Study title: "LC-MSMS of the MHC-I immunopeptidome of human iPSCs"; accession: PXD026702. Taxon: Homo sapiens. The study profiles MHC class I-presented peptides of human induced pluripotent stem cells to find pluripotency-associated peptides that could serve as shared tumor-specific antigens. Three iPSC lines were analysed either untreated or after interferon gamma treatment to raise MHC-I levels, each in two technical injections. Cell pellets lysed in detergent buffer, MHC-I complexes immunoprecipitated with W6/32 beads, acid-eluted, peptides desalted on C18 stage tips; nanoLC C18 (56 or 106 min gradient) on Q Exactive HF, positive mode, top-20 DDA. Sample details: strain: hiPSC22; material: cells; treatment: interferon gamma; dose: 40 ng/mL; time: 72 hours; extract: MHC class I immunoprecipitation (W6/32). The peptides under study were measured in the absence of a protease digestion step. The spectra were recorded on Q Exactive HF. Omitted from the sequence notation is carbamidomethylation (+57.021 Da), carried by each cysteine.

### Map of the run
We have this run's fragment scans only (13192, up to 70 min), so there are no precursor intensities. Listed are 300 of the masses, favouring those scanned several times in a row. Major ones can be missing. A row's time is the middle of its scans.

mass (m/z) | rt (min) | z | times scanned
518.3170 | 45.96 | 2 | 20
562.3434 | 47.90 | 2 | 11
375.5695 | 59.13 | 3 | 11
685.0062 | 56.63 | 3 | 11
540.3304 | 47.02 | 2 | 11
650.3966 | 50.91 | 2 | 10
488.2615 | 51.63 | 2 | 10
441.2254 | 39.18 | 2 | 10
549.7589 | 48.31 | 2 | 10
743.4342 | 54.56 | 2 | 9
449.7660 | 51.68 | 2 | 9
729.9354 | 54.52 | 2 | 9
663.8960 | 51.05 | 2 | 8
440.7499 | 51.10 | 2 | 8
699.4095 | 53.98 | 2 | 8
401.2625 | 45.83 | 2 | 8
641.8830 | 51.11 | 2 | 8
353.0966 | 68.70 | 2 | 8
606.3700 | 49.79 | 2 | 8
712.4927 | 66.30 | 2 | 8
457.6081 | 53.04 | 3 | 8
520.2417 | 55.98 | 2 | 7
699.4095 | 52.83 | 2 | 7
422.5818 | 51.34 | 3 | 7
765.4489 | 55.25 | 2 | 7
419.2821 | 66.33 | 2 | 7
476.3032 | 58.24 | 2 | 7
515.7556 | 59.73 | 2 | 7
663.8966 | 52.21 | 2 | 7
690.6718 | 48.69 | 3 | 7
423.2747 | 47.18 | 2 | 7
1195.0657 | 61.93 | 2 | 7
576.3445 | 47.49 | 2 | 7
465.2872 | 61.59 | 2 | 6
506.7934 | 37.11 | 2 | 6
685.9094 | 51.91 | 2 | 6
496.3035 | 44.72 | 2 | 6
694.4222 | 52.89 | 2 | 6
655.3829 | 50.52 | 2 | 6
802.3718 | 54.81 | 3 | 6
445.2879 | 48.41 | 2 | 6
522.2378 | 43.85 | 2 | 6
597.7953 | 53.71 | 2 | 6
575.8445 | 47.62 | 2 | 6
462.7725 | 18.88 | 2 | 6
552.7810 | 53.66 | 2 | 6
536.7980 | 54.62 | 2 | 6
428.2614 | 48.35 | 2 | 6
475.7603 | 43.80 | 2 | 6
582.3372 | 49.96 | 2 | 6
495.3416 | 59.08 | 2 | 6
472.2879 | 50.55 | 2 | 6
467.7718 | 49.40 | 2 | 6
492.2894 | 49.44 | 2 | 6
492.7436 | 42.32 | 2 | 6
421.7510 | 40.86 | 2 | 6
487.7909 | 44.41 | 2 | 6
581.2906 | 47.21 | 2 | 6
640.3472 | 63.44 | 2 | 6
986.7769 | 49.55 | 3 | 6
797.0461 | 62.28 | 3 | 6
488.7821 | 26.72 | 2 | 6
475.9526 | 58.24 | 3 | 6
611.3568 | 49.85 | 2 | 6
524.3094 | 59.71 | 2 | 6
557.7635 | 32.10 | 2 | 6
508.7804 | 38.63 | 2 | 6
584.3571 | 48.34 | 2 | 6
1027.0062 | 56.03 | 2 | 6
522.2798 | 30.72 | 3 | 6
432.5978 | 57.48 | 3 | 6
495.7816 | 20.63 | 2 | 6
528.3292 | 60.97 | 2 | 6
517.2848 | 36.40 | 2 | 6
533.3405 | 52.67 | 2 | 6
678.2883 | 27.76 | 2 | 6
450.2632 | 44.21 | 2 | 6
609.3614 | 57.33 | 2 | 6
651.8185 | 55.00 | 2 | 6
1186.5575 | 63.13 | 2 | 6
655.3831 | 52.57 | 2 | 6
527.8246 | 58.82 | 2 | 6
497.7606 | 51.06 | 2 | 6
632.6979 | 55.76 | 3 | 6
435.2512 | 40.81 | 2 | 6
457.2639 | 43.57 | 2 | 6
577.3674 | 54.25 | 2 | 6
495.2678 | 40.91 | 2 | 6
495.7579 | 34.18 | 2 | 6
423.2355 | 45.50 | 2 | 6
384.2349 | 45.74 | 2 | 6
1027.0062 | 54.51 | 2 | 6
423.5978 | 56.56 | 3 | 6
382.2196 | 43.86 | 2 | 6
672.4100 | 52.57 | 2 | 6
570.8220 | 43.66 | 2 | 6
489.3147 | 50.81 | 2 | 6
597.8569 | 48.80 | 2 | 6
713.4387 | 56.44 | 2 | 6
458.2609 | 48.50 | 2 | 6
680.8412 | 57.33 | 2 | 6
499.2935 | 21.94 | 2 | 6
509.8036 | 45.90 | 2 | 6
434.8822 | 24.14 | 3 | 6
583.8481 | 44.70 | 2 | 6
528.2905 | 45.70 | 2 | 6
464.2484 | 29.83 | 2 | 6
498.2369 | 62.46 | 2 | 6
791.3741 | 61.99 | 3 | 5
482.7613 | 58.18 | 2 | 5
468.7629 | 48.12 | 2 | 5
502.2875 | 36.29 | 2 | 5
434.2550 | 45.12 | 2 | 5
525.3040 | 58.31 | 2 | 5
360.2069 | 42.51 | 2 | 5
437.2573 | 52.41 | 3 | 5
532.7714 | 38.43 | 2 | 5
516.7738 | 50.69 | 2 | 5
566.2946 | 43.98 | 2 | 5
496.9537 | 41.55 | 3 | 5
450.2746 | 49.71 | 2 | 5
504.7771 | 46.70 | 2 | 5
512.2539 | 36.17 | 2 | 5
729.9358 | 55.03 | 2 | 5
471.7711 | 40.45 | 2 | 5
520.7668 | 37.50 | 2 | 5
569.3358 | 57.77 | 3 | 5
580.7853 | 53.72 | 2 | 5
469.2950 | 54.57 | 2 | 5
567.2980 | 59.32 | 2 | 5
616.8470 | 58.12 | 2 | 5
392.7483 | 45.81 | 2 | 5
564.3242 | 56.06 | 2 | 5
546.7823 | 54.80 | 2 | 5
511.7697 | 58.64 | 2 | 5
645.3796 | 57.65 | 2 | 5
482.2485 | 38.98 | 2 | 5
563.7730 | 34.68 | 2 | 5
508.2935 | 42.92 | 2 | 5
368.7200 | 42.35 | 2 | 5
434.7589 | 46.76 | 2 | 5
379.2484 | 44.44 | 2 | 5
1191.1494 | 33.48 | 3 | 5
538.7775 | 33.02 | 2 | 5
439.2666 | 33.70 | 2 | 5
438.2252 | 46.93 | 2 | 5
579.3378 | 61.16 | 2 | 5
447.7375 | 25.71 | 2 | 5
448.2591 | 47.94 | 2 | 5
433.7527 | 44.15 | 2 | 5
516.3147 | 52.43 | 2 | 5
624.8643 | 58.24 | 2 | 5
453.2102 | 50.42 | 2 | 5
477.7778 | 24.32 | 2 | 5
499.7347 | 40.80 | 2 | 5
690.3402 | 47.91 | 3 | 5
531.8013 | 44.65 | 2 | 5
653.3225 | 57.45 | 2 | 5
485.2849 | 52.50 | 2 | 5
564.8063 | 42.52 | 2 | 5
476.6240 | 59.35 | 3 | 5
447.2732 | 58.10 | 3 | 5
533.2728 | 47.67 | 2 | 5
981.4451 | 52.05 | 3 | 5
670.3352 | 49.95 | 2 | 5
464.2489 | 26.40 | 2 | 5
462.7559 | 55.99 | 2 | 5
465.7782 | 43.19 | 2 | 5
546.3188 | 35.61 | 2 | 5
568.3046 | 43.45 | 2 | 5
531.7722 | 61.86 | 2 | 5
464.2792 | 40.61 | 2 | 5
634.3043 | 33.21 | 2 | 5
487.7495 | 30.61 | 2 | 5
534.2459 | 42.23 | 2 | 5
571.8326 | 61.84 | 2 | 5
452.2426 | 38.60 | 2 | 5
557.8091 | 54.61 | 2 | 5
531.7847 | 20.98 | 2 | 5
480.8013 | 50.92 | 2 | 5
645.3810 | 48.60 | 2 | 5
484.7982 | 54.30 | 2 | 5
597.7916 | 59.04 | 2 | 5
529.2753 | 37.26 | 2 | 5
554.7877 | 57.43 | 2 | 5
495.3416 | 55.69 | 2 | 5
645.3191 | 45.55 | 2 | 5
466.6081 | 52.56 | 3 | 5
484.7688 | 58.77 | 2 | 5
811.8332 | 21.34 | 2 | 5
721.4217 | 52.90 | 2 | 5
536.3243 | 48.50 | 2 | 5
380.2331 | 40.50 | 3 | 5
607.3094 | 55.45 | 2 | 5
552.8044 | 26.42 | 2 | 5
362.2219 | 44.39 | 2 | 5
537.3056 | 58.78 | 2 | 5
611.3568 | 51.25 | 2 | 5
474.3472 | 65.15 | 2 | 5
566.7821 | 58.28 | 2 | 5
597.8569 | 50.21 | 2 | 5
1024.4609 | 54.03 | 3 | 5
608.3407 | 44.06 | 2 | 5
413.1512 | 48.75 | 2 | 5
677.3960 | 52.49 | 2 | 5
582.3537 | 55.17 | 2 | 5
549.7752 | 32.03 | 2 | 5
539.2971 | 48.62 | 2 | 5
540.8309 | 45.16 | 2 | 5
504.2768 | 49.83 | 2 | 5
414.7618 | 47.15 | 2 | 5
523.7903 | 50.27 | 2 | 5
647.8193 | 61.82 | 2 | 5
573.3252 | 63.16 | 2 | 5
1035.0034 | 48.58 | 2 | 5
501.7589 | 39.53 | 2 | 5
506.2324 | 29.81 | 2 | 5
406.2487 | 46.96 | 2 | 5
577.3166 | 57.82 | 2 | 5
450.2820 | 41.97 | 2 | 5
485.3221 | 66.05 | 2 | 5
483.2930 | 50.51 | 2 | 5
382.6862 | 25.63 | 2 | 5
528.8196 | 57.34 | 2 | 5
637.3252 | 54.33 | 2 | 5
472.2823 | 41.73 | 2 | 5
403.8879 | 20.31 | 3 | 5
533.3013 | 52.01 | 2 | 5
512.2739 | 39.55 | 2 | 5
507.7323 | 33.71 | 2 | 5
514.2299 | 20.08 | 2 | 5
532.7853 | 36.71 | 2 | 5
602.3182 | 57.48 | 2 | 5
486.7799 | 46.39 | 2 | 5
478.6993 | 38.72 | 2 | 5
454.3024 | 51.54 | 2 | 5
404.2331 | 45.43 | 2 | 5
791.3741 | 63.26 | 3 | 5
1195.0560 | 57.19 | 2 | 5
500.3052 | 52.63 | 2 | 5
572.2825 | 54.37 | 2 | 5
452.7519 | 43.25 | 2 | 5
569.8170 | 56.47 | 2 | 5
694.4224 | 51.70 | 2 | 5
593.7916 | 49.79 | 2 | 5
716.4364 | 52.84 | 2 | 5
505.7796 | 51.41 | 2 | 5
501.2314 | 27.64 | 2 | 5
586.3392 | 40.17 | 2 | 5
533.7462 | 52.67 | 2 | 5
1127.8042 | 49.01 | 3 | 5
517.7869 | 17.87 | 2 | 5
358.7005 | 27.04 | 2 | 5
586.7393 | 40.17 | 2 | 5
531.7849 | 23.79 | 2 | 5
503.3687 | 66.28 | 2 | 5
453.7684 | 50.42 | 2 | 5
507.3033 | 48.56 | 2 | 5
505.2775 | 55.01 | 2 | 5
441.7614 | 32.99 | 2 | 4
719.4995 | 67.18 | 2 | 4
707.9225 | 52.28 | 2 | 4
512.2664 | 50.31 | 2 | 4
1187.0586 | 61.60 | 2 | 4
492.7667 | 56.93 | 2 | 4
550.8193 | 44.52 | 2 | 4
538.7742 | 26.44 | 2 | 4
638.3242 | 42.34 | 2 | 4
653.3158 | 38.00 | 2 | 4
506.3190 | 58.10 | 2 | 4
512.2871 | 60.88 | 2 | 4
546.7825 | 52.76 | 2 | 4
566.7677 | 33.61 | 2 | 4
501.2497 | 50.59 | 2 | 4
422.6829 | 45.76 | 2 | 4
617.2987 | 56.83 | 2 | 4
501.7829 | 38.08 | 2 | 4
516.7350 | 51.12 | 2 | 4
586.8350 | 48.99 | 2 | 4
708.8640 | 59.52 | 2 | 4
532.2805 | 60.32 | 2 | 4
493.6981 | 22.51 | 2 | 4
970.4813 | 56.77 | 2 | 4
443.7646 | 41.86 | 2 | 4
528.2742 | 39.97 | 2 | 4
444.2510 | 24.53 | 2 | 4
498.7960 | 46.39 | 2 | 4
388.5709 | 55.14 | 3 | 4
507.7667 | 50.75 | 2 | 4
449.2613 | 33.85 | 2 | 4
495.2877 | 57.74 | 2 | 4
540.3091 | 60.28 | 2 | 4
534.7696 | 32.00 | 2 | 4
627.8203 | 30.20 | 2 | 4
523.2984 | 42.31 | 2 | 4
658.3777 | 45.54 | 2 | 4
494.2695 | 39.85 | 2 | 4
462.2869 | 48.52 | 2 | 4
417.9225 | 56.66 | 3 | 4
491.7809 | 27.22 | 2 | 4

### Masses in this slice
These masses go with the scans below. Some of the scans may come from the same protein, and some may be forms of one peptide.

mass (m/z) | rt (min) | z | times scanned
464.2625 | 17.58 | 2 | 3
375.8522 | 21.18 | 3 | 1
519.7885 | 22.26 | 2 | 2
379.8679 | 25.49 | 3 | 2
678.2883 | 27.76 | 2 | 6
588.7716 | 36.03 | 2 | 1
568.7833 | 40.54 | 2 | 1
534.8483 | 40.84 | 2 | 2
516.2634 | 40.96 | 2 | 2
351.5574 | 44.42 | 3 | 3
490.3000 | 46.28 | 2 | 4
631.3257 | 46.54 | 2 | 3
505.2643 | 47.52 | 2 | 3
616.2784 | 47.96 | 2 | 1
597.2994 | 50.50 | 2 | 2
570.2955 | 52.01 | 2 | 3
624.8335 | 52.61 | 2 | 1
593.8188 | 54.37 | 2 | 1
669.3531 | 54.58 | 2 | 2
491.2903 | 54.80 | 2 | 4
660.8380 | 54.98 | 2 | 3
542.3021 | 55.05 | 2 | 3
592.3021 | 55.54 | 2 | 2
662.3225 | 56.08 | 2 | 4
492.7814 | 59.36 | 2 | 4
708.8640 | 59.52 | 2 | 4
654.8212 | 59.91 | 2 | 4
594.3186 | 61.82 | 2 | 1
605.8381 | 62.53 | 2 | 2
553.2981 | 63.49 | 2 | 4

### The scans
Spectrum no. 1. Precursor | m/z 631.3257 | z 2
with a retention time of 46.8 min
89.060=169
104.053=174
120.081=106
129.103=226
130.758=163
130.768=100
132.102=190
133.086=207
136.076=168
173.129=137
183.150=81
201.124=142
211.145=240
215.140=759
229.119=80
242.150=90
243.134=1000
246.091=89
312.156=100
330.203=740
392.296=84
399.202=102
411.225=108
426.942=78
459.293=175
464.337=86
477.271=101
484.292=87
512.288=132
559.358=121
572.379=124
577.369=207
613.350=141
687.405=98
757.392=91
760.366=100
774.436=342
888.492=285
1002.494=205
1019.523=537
Annotation:
* 132.102 = y1
* 459.293 = y4
* 572.379 = y5
* 687.405 = y6
* 774.436 = y7
* 1019.523 = y9
* 243.134 = b2
* 1002.494 = b9
* 242.150 = y2-18
* 215.140 = a2
* 201.124 = int DL-28
* 229.119 = int DL
* 246.091 = int MN
* 104.053 = immonium M
Top candidate: LEMNSDLKAQL
P(correct): 99%
Not ruled out: n/a

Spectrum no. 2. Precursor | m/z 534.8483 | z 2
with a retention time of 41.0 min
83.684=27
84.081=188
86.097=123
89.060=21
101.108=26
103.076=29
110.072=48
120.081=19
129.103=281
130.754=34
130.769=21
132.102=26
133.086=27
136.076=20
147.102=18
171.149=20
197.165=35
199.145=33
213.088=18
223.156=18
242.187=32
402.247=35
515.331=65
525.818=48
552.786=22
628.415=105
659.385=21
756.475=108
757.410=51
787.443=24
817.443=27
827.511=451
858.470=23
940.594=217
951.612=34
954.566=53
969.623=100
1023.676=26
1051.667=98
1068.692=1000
Annotation:
* 402.247 = y3
* 515.331 = y4
* 628.415 = y5
* 756.475 = y6
* 827.511 = y7
* 940.594 = y8
* 242.187 = b2
* 951.612 = b8
* 101.108 = a1
* 1068.692 = prec
* 84.081 = immonium K-17
* 86.097 = immonium L/I
Top candidate: KLAQIIRQV
P(correct): 99%
Not ruled out: n/a

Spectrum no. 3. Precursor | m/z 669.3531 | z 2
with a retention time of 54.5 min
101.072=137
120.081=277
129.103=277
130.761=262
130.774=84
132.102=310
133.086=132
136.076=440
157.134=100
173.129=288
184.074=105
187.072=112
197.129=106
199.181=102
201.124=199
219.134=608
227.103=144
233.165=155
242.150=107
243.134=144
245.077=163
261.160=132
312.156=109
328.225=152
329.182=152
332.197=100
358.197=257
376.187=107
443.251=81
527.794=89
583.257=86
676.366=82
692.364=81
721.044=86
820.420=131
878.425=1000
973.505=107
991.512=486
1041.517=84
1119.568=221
Annotation:
* 132.102 = y1
* 219.134 = y2
* 187.072 = b2
* 676.366 = b6
* 878.425 = b8
* 991.512 = b9
* 1119.568 = b10
* 201.124 = y2-18
* 329.182 = y3-18
* 443.251 = y4-17
* 973.505 = b9-18
* 242.150 = int LQ
* 243.134 = int EI
* 101.072 = immonium Q
* 120.081 = immonium F
Top candidate: GEIKTFSDLQSL
P(correct): 99%
Not ruled out: n/a

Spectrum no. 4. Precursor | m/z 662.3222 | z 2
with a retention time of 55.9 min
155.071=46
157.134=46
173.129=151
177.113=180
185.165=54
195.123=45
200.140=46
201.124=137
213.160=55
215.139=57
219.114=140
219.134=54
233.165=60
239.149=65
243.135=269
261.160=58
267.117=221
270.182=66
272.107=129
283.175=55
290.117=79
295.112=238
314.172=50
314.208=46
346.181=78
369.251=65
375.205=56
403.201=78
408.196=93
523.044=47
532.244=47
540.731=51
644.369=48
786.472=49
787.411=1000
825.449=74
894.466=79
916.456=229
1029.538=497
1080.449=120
Annotation:
* 219.134 = y2
* 787.411 = y6
* 916.456 = y7
* 1029.538 = y8
* 295.112 = b2
* 408.196 = b3
* 201.124 = y2-18
* 267.117 = a2
* 215.139 = int LE-28
* 243.135 = int LE
Top candidate: YMLEPWERTV
P(correct): 90%
Not ruled out: n/a

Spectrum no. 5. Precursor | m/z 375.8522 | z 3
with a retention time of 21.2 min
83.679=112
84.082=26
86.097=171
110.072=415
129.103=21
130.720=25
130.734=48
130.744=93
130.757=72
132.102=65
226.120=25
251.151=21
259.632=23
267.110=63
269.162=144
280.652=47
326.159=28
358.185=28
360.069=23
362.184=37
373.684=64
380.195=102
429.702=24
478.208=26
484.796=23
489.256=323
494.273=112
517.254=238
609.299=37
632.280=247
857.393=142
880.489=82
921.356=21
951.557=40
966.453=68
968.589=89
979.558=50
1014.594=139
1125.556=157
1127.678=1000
Annotation:
* 132.102 = y1
* 269.162 = y2
* 494.273 = y4
* 609.299 = y5
* 373.684 = y6(2+)
* 267.110 = b2
* 380.195 = b3
* 517.254 = b4
* 632.280 = b5
* 857.393 = b7
* 251.151 = y2-18
* 362.184 = b3-18
* 489.256 = a4
* 226.120 = int PQ
* 478.208 = int HDPQ
* 86.097 = immonium L/I
* 110.072 = immonium H
Top candidate: HEIHDPQHL
P(correct): 99%
Not ruled out: n/a

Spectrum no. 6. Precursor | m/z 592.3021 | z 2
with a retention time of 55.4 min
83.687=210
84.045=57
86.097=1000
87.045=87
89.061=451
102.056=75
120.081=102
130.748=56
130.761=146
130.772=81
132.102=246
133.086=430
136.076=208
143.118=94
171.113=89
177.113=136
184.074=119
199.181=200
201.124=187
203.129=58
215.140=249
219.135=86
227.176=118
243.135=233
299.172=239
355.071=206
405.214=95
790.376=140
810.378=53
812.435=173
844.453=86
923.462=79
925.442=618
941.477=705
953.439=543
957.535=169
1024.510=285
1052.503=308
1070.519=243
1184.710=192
Annotation:
* 132.102 = y1
* 812.435 = y6
* 941.477 = y7
* 1070.519 = y8
* 243.135 = b2
* 790.376 = b6
* 953.439 = b7
* 1052.503 = b8
* 923.462 = y7-18
* 215.140 = a2
* 925.442 = a7
* 1024.510 = a8
* 84.045 = immonium E-18
* 86.097 = immonium L/I
* 102.056 = immonium E
* 120.081 = immonium F
* 136.076 = immonium Y
Top candidate: IEEFRDYVL
P(correct): 99%
Not ruled out: n/a

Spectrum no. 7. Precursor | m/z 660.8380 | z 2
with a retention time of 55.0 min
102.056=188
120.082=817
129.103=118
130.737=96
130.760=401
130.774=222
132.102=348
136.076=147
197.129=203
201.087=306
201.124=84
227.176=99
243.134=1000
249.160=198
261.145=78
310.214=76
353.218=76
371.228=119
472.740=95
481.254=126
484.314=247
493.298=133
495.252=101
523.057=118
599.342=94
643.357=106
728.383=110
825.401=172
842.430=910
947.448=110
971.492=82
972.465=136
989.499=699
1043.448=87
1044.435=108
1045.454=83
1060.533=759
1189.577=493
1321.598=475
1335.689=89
Annotation:
* 132.102 = y1
* 261.145 = y2
* 371.228 = b3
* 484.314 = b4
* 599.342 = b5
* 728.383 = b6
* 842.430 = b7
* 989.499 = b8
* 495.252 = b8(2+)
* 1060.533 = b9
* 1189.577 = b10
* 243.134 = y2-18
* 353.218 = b3-18
* 825.401 = b7-17
* 971.492 = b8-18
* 972.465 = b8-17
* 201.087 = int AE
* 227.176 = int II
* 102.056 = immonium E
* 120.082 = immonium F
Top candidate: KEIIDENFAEL
P(correct): 99%
Not ruled out: n/a

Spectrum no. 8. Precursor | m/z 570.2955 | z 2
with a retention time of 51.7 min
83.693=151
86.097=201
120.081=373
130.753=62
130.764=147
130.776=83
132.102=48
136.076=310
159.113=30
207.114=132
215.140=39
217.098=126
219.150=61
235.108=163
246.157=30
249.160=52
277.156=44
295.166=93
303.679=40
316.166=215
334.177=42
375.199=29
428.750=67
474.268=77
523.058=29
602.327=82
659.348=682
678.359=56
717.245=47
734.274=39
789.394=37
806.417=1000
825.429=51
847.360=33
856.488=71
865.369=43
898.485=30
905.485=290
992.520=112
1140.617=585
Annotation:
* 246.157 = y2
* 375.199 = y3
* 474.268 = y4
* 602.327 = y5
* 659.348 = y6
* 806.417 = y7
* 905.485 = y8
* 992.520 = y9
* 235.108 = b2
* 334.177 = b3
* 789.394 = y7-17
* 217.098 = b2-18
* 316.166 = b3-18
* 207.114 = a2
* 120.081 = immonium F
Top candidate: FSVFGQVERA
P(correct): 99%
Not ruled out: n/a

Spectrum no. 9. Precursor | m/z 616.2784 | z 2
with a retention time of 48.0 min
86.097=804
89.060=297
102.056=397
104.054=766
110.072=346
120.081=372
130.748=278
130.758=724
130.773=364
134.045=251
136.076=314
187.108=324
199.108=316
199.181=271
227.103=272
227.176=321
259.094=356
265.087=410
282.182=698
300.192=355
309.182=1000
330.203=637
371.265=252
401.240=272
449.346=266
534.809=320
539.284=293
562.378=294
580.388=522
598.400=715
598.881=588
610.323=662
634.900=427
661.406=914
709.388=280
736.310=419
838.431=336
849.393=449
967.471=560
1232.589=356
Annotation:
* 134.045 = y1
* 265.087 = y2
* 227.103 = b2
* 539.284 = b5
* 610.323 = b6
* 709.388 = b7
* 838.431 = b8
* 967.471 = b9
* 199.108 = a2
* 86.097 = immonium L/I
* 102.056 = immonium E
* 104.054 = immonium M
Top candidate: PEIAQAVEEMD
P(correct): 99%
Not ruled out: n/a

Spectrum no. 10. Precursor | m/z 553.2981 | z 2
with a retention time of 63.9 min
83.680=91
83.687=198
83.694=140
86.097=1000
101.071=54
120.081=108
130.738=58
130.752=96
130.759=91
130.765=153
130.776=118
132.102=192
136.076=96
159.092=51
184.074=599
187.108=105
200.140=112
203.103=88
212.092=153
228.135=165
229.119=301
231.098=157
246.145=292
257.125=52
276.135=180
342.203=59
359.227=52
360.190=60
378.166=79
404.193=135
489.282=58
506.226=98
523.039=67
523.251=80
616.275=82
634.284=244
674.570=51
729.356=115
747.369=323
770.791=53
Annotation:
* 132.102 = y1
* 246.145 = y2
* 359.227 = y3
* 231.098 = b2
* 378.166 = b3
* 506.226 = b4
* 634.284 = b5
* 747.369 = b6
* 228.135 = y2-18
* 229.119 = y2-17
* 342.203 = y3-17
* 616.275 = b5-18
* 729.356 = b6-18
* 203.103 = a2
* 257.125 = int QQ
* 276.135 = int FQ
* 404.193 = int FQQ
* 86.097 = immonium L/I
* 101.071 = immonium Q
* 120.081 = immonium F
Top candidate: TEFQQIINL
P(correct): 99%
Not ruled out: n/a

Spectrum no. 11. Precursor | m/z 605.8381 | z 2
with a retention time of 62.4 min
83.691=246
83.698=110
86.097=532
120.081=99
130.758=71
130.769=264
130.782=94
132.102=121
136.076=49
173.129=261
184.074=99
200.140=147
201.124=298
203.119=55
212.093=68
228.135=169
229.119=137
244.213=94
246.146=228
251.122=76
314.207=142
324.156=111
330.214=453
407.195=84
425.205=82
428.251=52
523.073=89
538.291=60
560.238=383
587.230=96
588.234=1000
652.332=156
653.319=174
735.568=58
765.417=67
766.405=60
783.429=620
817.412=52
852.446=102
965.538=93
Annotation:
* 132.102 = y1
* 246.146 = y2
* 783.429 = y7
* 201.124 = b2
* 314.207 = b3
* 428.251 = b4
* 852.446 = b8
* 965.538 = b9
* 228.135 = y2-18
* 229.119 = y2-17
* 765.417 = y7-18
* 766.405 = y7-17
* 173.129 = a2
* 324.156 = int PPE
* 425.205 = int PPET
* 538.291 = int PPETL
* 652.332 = int PPETLN
* 86.097 = immonium L/I
Top candidate: SLLNPPETLNL
P(correct): 99%
Not ruled out: n/a

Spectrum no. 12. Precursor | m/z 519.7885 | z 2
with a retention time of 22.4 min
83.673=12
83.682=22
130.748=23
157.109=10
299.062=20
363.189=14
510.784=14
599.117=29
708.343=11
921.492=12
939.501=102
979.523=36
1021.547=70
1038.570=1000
Annotation:
* 363.189 = b6(2+)
* 921.492 = b8
* 708.343 = b6-17
* 510.784 = prec-18(2+)
* 1038.570 = prec
Top candidate: RPEEGRPVV
P(correct): 90%
Not ruled out: n/a

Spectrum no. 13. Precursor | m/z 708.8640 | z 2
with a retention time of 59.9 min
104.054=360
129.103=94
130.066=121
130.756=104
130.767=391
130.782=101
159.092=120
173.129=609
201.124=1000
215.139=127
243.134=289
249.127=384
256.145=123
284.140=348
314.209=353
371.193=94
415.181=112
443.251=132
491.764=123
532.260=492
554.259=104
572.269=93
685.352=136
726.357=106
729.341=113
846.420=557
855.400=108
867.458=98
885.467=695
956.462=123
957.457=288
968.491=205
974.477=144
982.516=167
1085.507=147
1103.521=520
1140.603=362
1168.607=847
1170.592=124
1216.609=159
Annotation:
* 249.127 = y2
* 532.260 = y4
* 846.420 = y7
* 974.477 = y8
* 1103.521 = y9
* 1216.609 = y10
* 201.124 = b2
* 314.209 = b3
* 443.251 = b4
* 885.467 = b8
* 982.516 = b9
* 491.764 = b9(2+)
* 1168.607 = b10
* 956.462 = y8-18
* 957.457 = y8-17
* 1085.507 = y9-18
* 867.458 = b8-18
* 173.129 = a2
* 1140.603 = a10
* 215.139 = int LE-28
* 243.134 = int LE
* 256.145 = int PW-28
* 284.140 = int PW
* 371.193 = int LEQ
* 415.181 = int PWM
* 104.054 = immonium M
* 159.092 = immonium W
Top candidate: SLLEQGKEPWMV
P(correct): 99%
Not ruled out: n/a

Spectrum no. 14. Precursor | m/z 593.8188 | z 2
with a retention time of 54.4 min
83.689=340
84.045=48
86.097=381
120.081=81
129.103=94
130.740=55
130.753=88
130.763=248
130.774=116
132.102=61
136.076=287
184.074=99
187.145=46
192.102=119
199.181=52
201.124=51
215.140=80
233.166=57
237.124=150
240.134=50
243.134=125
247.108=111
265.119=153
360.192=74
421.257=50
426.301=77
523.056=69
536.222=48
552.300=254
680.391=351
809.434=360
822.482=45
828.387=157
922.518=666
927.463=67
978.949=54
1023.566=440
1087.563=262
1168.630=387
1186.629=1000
Annotation:
* 421.257 = y3
* 552.300 = y4
* 680.391 = y5
* 809.434 = y6
* 922.518 = y7
* 1023.566 = y8
* 265.119 = b2
* 247.108 = b2-18
* 360.192 = b3-18
* 237.124 = a2
* 1186.629 = prec
* 187.145 = int TL-28
* 215.140 = int TL
* 243.134 = int LE
* 84.045 = immonium E-18
* 86.097 = immonium L/I
* 120.081 = immonium F
* 136.076 = immonium Y
Top candidate: YTLEKMFRV
P(correct): 99%
Not ruled out: n/a

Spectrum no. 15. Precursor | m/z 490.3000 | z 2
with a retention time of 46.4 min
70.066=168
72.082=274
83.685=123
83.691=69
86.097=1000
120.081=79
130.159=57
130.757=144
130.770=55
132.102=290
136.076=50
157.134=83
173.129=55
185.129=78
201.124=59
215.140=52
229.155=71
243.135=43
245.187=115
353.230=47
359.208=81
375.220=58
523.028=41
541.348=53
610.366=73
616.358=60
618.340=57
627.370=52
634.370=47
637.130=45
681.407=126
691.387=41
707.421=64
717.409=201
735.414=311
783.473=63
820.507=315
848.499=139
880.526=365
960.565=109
Annotation:
* 132.102 = y1
* 245.187 = y2
* 627.370 = y6
* 783.473 = y7
* 880.526 = y8
* 353.230 = b3
* 634.370 = b6
* 735.414 = b7
* 848.499 = b8
* 616.358 = b6-18
* 717.409 = b7-18
* 359.208 = b7-18(2+)
* 707.421 = a7
* 820.507 = a8
* 215.140 = int TL
* 70.066 = immonium P
* 72.082 = immonium V
* 86.097 = immonium L/I
Top candidate: VPRPPSTLL
P(correct): 99%
Not ruled out: n/a

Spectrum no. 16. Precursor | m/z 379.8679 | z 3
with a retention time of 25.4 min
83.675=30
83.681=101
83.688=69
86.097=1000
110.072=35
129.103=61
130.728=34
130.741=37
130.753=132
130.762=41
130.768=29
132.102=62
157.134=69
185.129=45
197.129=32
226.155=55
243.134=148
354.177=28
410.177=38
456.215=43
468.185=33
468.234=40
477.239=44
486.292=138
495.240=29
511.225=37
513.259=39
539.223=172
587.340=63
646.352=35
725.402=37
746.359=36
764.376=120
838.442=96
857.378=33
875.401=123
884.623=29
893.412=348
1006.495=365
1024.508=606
Annotation:
* 132.102 = y1
* 486.292 = y4
* 587.340 = y5
* 838.442 = y7
* 477.239 = y8(2+)
* 1024.508 = y9
* 185.129 = b2
* 1006.495 = b9
* 243.134 = y2-18
* 468.234 = y8-18(2+)
* 495.240 = b9-17(2+)
* 157.134 = a2
* 226.155 = int PK
* 468.185 = int DNHT
* 86.097 = immonium L/I
* 110.072 = immonium H
Top candidate: IADNHTPKEL
P(correct): 99%
Not ruled out: n/a

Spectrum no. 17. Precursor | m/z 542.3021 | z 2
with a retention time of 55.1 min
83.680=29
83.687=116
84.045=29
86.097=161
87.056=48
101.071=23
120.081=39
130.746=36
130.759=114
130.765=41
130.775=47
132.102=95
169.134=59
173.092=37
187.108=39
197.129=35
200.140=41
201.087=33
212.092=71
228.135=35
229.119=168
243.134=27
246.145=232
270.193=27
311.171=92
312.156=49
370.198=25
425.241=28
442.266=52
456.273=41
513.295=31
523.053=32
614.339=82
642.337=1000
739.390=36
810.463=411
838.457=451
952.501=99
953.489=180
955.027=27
Annotation:
* 132.102 = y1
* 246.145 = y2
* 442.266 = y4
* 270.193 = b2
* 456.273 = b3
* 513.295 = b4
* 642.337 = b5
* 739.390 = b6
* 370.198 = b6(2+)
* 838.457 = b7
* 952.501 = b8
* 228.135 = y2-18
* 229.119 = y2-17
* 425.241 = y4-17
* 614.339 = a5
* 810.463 = a7
* 169.134 = int PV-28
* 197.129 = int PV
* 311.171 = int PVN
* 84.045 = immonium E-18
* 86.097 = immonium L/I
* 87.056 = immonium N
Top candidate: RLWGEPVNL
P(correct): 99%
Not ruled out: n/a

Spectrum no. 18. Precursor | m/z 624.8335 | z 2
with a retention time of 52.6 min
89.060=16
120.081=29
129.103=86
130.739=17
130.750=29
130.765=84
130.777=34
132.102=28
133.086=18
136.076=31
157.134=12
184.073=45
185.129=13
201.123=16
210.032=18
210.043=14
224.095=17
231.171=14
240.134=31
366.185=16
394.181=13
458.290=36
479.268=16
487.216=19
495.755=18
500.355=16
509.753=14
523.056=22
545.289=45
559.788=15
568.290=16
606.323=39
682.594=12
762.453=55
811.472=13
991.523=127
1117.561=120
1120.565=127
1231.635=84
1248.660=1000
Annotation:
* 132.102 = y1
* 231.171 = y2
* 500.355 = y4
* 762.453 = y6
* 991.523 = y8
* 1120.565 = y9
* 487.216 = b4
* 509.753 = b8(2+)
* 1117.561 = b9
* 240.134 = b2-18
* 1248.660 = prec
* 120.081 = immonium F
Top candidate: KENDFDRLVL
P(correct): 99%
Not ruled out: n/a

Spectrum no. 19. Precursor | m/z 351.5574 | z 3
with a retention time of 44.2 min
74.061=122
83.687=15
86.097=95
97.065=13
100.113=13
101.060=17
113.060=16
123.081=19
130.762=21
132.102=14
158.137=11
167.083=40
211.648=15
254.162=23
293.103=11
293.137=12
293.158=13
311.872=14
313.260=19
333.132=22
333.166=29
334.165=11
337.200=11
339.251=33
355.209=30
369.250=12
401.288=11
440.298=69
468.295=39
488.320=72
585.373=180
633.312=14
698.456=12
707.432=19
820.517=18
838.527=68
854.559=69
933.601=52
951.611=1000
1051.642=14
Annotation:
* 132.102 = y1
* 401.288 = y3
* 488.320 = y4
* 585.373 = y5
* 698.456 = y6
* 854.559 = y7
* 951.611 = y8
* 355.209 = b3
* 468.295 = b4
* 933.601 = y8-18
* 337.200 = b3-18
* 74.061 = a1
* 440.298 = a4
* 254.162 = int PR
* 707.432 = int PRIPSR
* 86.097 = immonium L/I
Top candidate: TPRIPSRLL
P(correct): 99%
Not ruled out: n/a

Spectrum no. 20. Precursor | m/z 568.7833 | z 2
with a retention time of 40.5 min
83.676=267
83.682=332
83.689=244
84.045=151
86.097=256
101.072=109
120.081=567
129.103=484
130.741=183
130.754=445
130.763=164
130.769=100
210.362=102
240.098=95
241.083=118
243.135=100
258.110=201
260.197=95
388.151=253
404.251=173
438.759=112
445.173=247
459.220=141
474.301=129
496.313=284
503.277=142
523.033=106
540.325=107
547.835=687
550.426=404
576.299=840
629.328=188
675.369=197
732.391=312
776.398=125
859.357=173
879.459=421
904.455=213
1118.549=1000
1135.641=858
Annotation:
* 260.197 = y2
* 404.251 = y4
* 576.299 = y6
* 675.369 = y7
* 732.391 = y8
* 879.459 = y9
* 258.110 = b2
* 240.098 = b2-18
* 241.083 = b2-17
* 388.151 = b3-17
* 445.173 = b4-17
* 859.357 = b9-18
* 101.072 = a1
* 84.045 = immonium E-18
* 86.097 = immonium L/I
* 120.081 = immonium F
Top candidate: QEFGVGDGSKL
P(correct): 99%
Not ruled out: n/a

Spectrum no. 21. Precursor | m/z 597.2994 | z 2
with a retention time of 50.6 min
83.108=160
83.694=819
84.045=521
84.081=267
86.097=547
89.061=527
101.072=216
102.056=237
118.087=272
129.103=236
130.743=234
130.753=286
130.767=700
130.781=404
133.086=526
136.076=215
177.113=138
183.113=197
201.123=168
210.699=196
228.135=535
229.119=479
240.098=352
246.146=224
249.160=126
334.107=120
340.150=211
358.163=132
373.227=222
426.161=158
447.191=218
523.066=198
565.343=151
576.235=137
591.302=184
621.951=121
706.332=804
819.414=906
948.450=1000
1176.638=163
Annotation:
* 118.087 = y1
* 246.146 = y2
* 373.227 = b3
* 591.302 = b5
* 706.332 = b6
* 819.414 = b7
* 948.450 = b8
* 228.135 = y2-18
* 229.119 = y2-17
* 358.163 = y3-17
* 334.107 = int SMD
* 447.191 = int ISMD
* 84.045 = immonium E-18
* 84.081 = immonium K-17
* 86.097 = immonium L/I
* 101.072 = immonium Q
* 102.056 = immonium E
Top candidate: KMISMDIEQV
P(correct): 99%
Not ruled out: n/a

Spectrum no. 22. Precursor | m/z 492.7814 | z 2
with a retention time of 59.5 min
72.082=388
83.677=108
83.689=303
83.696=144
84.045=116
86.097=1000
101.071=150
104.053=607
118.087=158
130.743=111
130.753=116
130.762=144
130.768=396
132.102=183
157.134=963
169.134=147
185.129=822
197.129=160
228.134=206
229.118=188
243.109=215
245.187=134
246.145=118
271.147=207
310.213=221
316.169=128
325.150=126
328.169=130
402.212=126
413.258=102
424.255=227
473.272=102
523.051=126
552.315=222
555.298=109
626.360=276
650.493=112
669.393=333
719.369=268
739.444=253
Annotation:
* 118.087 = y1
* 246.145 = y2
* 473.272 = y4
* 669.393 = y6
* 185.129 = b2
* 316.169 = b3
* 228.134 = y2-18
* 229.118 = y2-17
* 157.134 = a2
* 169.134 = int PV-28
* 197.129 = int PV
* 243.109 = int NQ
* 310.213 = int PVL
* 328.169 = int MPV
* 424.255 = int PVLN
* 552.315 = int PVLNQ
* 72.082 = immonium V
* 84.045 = immonium Q-17
* 86.097 = immonium L/I
* 101.071 = immonium Q
* 104.053 = immonium M
Top candidate: ALMPVLNQV
P(correct): 99%
Not ruled out: n/a

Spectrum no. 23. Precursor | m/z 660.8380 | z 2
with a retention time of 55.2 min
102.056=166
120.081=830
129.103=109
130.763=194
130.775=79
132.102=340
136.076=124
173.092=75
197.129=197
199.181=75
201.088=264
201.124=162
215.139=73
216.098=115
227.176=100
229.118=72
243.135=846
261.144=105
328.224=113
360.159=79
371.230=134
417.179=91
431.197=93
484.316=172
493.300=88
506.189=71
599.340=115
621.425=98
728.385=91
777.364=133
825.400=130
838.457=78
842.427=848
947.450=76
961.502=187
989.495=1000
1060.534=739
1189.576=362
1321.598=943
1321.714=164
The same precursor as scan 7 and at about the same time. The peaks in common include scan 7's b5, b6, b7, b8, b9, b10, y1 and y2.
Annotation:
* 132.102 = y1
* 261.144 = y2
* 371.230 = b3
* 484.316 = b4
* 599.340 = b5
* 728.385 = b6
* 842.427 = b7
* 989.495 = b8
* 1060.534 = b9
* 1189.576 = b10
* 243.135 = y2-18
* 825.400 = b7-17
* 961.502 = a8
* 173.092 = int AE-28
* 199.181 = int II-28
* 201.088 = int AE
* 201.124 = int ID-28
* 227.176 = int II
* 229.118 = int ID
* 506.189 = int DENF
* 102.056 = immonium E
* 120.081 = immonium F
Top candidate: KEIIDENFAEL
P(correct): 99%
Not ruled out: n/a

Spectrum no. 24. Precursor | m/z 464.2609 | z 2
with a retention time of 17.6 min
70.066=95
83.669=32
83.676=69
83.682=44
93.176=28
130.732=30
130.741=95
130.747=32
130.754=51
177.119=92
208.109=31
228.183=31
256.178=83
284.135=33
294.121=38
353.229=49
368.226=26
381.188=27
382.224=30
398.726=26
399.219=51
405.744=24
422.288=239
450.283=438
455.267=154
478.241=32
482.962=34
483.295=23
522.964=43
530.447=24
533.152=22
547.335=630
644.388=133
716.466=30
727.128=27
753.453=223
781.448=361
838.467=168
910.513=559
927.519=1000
Annotation:
* 284.135 = y3
* 381.188 = y4
* 478.241 = y5
* 256.178 = b2
* 353.229 = b3
* 450.283 = b4
* 547.335 = b5
* 644.388 = b6
* 781.448 = b7
* 838.467 = b8
* 382.224 = b7-18(2+)
* 228.183 = a2
* 422.288 = a4
* 753.453 = a7
* 927.519 = prec
* 70.066 = immonium P
Top candidate: RVPPPPHGA
P(correct): 99%
Not ruled out: n/a

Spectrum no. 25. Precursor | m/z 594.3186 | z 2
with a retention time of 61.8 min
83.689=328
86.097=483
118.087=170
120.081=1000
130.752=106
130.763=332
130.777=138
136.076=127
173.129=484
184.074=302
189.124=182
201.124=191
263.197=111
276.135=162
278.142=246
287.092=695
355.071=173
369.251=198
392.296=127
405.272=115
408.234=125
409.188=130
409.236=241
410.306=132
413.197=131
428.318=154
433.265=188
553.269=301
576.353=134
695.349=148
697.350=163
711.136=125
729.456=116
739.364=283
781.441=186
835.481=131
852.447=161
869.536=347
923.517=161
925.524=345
Annotation:
* 118.087 = y1
* 189.124 = y2
* 739.364 = b7
* 852.447 = b8
* 86.097 = immonium L/I
* 120.081 = immonium F
Top candidate: VLAENPDIFAV
P(correct): 80%
Not ruled out: something unlisted, 20%

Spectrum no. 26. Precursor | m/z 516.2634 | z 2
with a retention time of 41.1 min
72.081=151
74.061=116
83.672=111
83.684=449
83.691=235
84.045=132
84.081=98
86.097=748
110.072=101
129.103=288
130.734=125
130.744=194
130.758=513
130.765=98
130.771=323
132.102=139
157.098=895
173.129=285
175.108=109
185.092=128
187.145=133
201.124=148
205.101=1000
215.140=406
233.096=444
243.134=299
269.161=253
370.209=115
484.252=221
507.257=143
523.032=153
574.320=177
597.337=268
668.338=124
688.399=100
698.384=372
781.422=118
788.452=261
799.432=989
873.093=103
Annotation:
* 132.102 = y1
* 269.161 = y2
* 370.209 = y3
* 484.252 = y4
* 597.337 = y5
* 698.384 = y6
* 799.432 = y7
* 233.096 = b2
* 781.422 = y7-18
* 74.061 = a1
* 205.101 = a2
* 507.257 = prec-18(2+)
* 187.145 = int TI-28
* 215.140 = int TI
* 86.097 = immonium L/I
* 110.072 = immonium H
Top candidate: TMTTINTHL
P(correct): 99%
Not ruled out: n/a

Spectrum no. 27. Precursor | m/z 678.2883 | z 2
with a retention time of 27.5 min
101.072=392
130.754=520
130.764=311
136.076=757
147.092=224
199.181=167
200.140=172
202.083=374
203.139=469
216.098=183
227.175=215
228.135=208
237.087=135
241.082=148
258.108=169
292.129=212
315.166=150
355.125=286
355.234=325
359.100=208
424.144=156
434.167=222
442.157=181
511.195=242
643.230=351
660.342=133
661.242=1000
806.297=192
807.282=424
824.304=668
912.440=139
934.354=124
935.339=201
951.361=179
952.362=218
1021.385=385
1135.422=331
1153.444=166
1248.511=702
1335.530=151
Annotation:
* 203.139 = y2
* 258.108 = b2
* 661.242 = b6
* 824.304 = b7
* 952.362 = b8
* 1153.444 = b10
* 241.082 = b2-17
* 355.125 = b3-17
* 442.157 = b4-17
* 643.230 = b6-18
* 806.297 = b7-18
* 807.282 = b7-17
* 934.354 = b8-18
* 935.339 = b8-17
* 1021.385 = b9-18
* 1135.422 = b10-18
* 1248.511 = b11-18
* 101.072 = a1
* 200.140 = int NL-28
* 202.083 = int NS
* 216.098 = int QS
* 228.135 = int NL
* 292.129 = int YQ
* 315.166 = int SNL
* 136.076 = immonium Y
Top candidate: QENSSDYQSNLA
P(correct): 90%
Not ruled out: n/a

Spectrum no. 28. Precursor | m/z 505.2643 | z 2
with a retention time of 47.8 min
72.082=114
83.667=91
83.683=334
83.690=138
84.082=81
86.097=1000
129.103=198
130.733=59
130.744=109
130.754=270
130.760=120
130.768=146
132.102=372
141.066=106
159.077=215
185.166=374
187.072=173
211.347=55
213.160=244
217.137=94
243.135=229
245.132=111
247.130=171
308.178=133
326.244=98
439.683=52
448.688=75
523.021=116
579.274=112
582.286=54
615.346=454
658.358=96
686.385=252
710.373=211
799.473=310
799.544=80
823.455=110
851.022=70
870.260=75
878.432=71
Against scan 3, the neutral mass is about 328.18 Da lighter. The peaks in common include that scan's b2, b8 and y1.
Annotation:
* 132.102 = y1
* 247.130 = y2
* 582.286 = y5
* 710.373 = y6
* 823.455 = y7
* 187.072 = b2
* 878.432 = b8
* 658.358 = b6-18
* 159.077 = a2
* 84.082 = immonium K-17
* 86.097 = immonium L/I
Top candidate: GEIKTFSDL
P(correct): 99%
Not ruled out: n/a

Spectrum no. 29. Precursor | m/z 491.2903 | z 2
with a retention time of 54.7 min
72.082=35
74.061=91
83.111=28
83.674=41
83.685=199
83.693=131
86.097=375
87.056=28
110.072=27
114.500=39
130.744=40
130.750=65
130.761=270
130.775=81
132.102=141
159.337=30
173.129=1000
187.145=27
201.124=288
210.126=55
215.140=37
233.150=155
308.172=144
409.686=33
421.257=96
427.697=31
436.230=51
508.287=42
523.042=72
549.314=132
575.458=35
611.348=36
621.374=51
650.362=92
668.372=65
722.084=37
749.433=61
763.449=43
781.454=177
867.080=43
Annotation:
* 132.102 = y1
* 233.150 = y2
* 611.348 = y5
* 668.372 = y6
* 781.454 = y7
* 201.124 = b2
* 508.287 = b5
* 621.374 = b6
* 749.433 = b7
* 215.140 = y2-18
* 650.362 = y6-18
* 763.449 = y7-18
* 173.129 = a2
* 308.172 = int IGH
* 421.257 = int LIGH
* 436.230 = int GHLQ
* 74.061 = immonium T
* 86.097 = immonium L/I
* 110.072 = immonium H
Top candidate: SLIGHLQTL
P(correct): 99%
Not ruled out: n/a

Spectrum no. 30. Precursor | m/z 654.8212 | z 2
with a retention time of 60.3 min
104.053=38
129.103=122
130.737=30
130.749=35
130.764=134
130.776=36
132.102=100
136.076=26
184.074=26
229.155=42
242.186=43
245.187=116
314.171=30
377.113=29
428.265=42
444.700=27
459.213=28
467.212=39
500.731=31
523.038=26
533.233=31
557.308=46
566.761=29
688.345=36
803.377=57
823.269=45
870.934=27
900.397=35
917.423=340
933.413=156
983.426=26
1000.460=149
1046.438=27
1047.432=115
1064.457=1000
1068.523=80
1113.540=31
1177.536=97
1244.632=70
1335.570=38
Annotation:
* 132.102 = y1
* 245.187 = y2
* 242.186 = b2
* 428.265 = b3
* 557.308 = b4
* 688.345 = b5
* 803.377 = b6
* 917.423 = b7
* 459.213 = b7(2+)
* 1064.457 = b8
* 1177.536 = b9
* 900.397 = b7-17
* 1000.460 = b8-64
* 1046.438 = b8-18
* 1047.432 = b8-17
* 1113.540 = b9-64
* 377.113 = int DNM[+15.9949]
* 104.053 = immonium M
Top candidate: KLWEMDNM[+15.9949]LI
P(correct): 99%
Not ruled out: n/a

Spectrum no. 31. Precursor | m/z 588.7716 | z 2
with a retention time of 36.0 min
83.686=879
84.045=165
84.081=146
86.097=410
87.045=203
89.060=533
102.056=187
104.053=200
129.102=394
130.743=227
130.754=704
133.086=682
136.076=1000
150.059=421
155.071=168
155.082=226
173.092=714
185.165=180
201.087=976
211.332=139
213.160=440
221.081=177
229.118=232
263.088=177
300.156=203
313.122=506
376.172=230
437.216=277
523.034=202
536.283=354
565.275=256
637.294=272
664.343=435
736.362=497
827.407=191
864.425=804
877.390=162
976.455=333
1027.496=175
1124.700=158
Annotation:
* 150.059 = y1
* 313.122 = y2
* 877.390 = y7
* 976.455 = y8
* 201.087 = b2
* 300.156 = b3
* 637.294 = b6
* 736.362 = b7
* 864.425 = b8
* 1027.496 = b9
* 173.092 = a2
* 229.118 = int EV
* 437.216 = int VAEH
* 84.045 = immonium E-18
* 102.056 = immonium E
* 104.053 = immonium M
* 136.076 = immonium Y
Top candidate: AEVAEHVQYM
P(correct): 99%
Not ruled out: n/a

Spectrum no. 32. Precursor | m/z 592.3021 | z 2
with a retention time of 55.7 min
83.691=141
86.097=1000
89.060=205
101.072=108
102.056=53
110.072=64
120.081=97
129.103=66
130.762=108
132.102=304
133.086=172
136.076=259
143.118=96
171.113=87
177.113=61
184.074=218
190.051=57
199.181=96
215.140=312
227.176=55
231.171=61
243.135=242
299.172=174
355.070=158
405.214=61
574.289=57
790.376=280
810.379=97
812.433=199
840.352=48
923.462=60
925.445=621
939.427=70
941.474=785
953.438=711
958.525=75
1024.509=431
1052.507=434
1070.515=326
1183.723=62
The same precursor as scan 6 and at about the same time. Shared peaks include scan 6's b2, b6, b7, b8, y1, y6, y7 and y8.
Annotation:
* 132.102 = y1
* 231.171 = y2
* 812.433 = y6
* 941.474 = y7
* 1070.515 = y8
* 243.135 = b2
* 790.376 = b6
* 953.438 = b7
* 1052.507 = b8
* 923.462 = y7-18
* 215.140 = a2
* 925.445 = a7
* 1024.509 = a8
* 86.097 = immonium L/I
* 102.056 = immonium E
* 120.081 = immonium F
* 136.076 = immonium Y
Top candidate: IEEFRDYVL
P(correct): 99%
Not ruled out: n/a

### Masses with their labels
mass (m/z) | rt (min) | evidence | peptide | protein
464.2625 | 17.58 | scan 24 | RVPPPPHGA | SCNN1A
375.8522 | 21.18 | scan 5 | HEIHDPQHL | ZNF644
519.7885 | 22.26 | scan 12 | RPEEGRPVV | MAP4
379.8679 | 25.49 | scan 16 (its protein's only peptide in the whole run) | IADNHTPKEL | SUMO1 (rests on one peptide)
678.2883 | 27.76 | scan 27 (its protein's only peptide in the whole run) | QENSSDYQSNLA | HNRNPH2 (rests on one peptide)
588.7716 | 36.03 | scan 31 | AEVAEHVQYM | GMNN
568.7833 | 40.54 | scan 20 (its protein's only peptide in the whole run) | QEFGVGDGSKL | MIDN (rests on one peptide)
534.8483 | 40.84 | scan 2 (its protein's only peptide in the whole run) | KLAQIIRQV | FOXH1 (rests on one peptide)
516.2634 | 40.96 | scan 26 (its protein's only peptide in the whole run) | TMTTINTHL | GABRB2 (or a close relative) (rests on one peptide)
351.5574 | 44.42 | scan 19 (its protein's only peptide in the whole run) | TPRIPSRLL | EFNA5 (rests on one peptide)
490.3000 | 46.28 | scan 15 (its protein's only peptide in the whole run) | VPRPPSTLL | FOXJ1 (rests on one peptide)
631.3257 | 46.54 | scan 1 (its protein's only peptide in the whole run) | LEMNSDLKAQL | RPS7 (rests on one peptide)
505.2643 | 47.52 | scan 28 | GEIKTFSDL | L1TD1
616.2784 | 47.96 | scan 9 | PEIAQAVEEMD | DDX1
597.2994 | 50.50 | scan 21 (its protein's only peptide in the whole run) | KMISMDIEQV | HMGCR (rests on one peptide)
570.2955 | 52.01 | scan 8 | FSVFGQVERA | NONO
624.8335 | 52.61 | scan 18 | KENDFDRLVL | COPE
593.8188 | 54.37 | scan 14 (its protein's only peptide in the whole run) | YTLEKMFRV | TRO (rests on one peptide)
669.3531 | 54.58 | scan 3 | GEIKTFSDLQSL | L1TD1
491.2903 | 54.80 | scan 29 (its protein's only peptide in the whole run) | SLIGHLQTL | DUSP5 (rests on one peptide)
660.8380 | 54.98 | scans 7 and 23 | KEIIDENFAEL | L1TD1
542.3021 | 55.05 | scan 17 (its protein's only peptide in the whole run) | RLWGEPVNL | USP9X (or a close relative) (rests on one peptide)
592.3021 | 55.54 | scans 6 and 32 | IEEFRDYVL | L1TD1
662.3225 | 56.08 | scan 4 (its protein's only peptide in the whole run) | YMLEPWERTV | SPTSSA (rests on one peptide)
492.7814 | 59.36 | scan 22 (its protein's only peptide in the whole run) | ALMPVLNQV | EXOSC6 (rests on one peptide)
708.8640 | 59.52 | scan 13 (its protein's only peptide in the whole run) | SLLEQGKEPWMV | ZNF583 (or a close relative) (rests on one peptide)
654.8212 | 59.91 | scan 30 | KLWEMDNM[+15.9949]LI | MRFAP1L1 (or a close relative)
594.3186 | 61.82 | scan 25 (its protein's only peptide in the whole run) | VLAENPDIFAV (uncertain) | SLC7A1, if the peptide is right (rests on one peptide)
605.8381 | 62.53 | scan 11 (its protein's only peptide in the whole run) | SLLNPPETLNL | CCNA2 (rests on one peptide)
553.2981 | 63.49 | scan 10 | TEFQQIINL | L1TD1

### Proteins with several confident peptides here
- Scans 3, 6, 7, 10, 23, 28 and 32: 5 peptides of LINE-1 type transposase domain-containing protein 1 (L1TD1, Q5T7N2). These scans cover residues 100-108, 288-299, 722-732 and 843-851 of its 865 residues.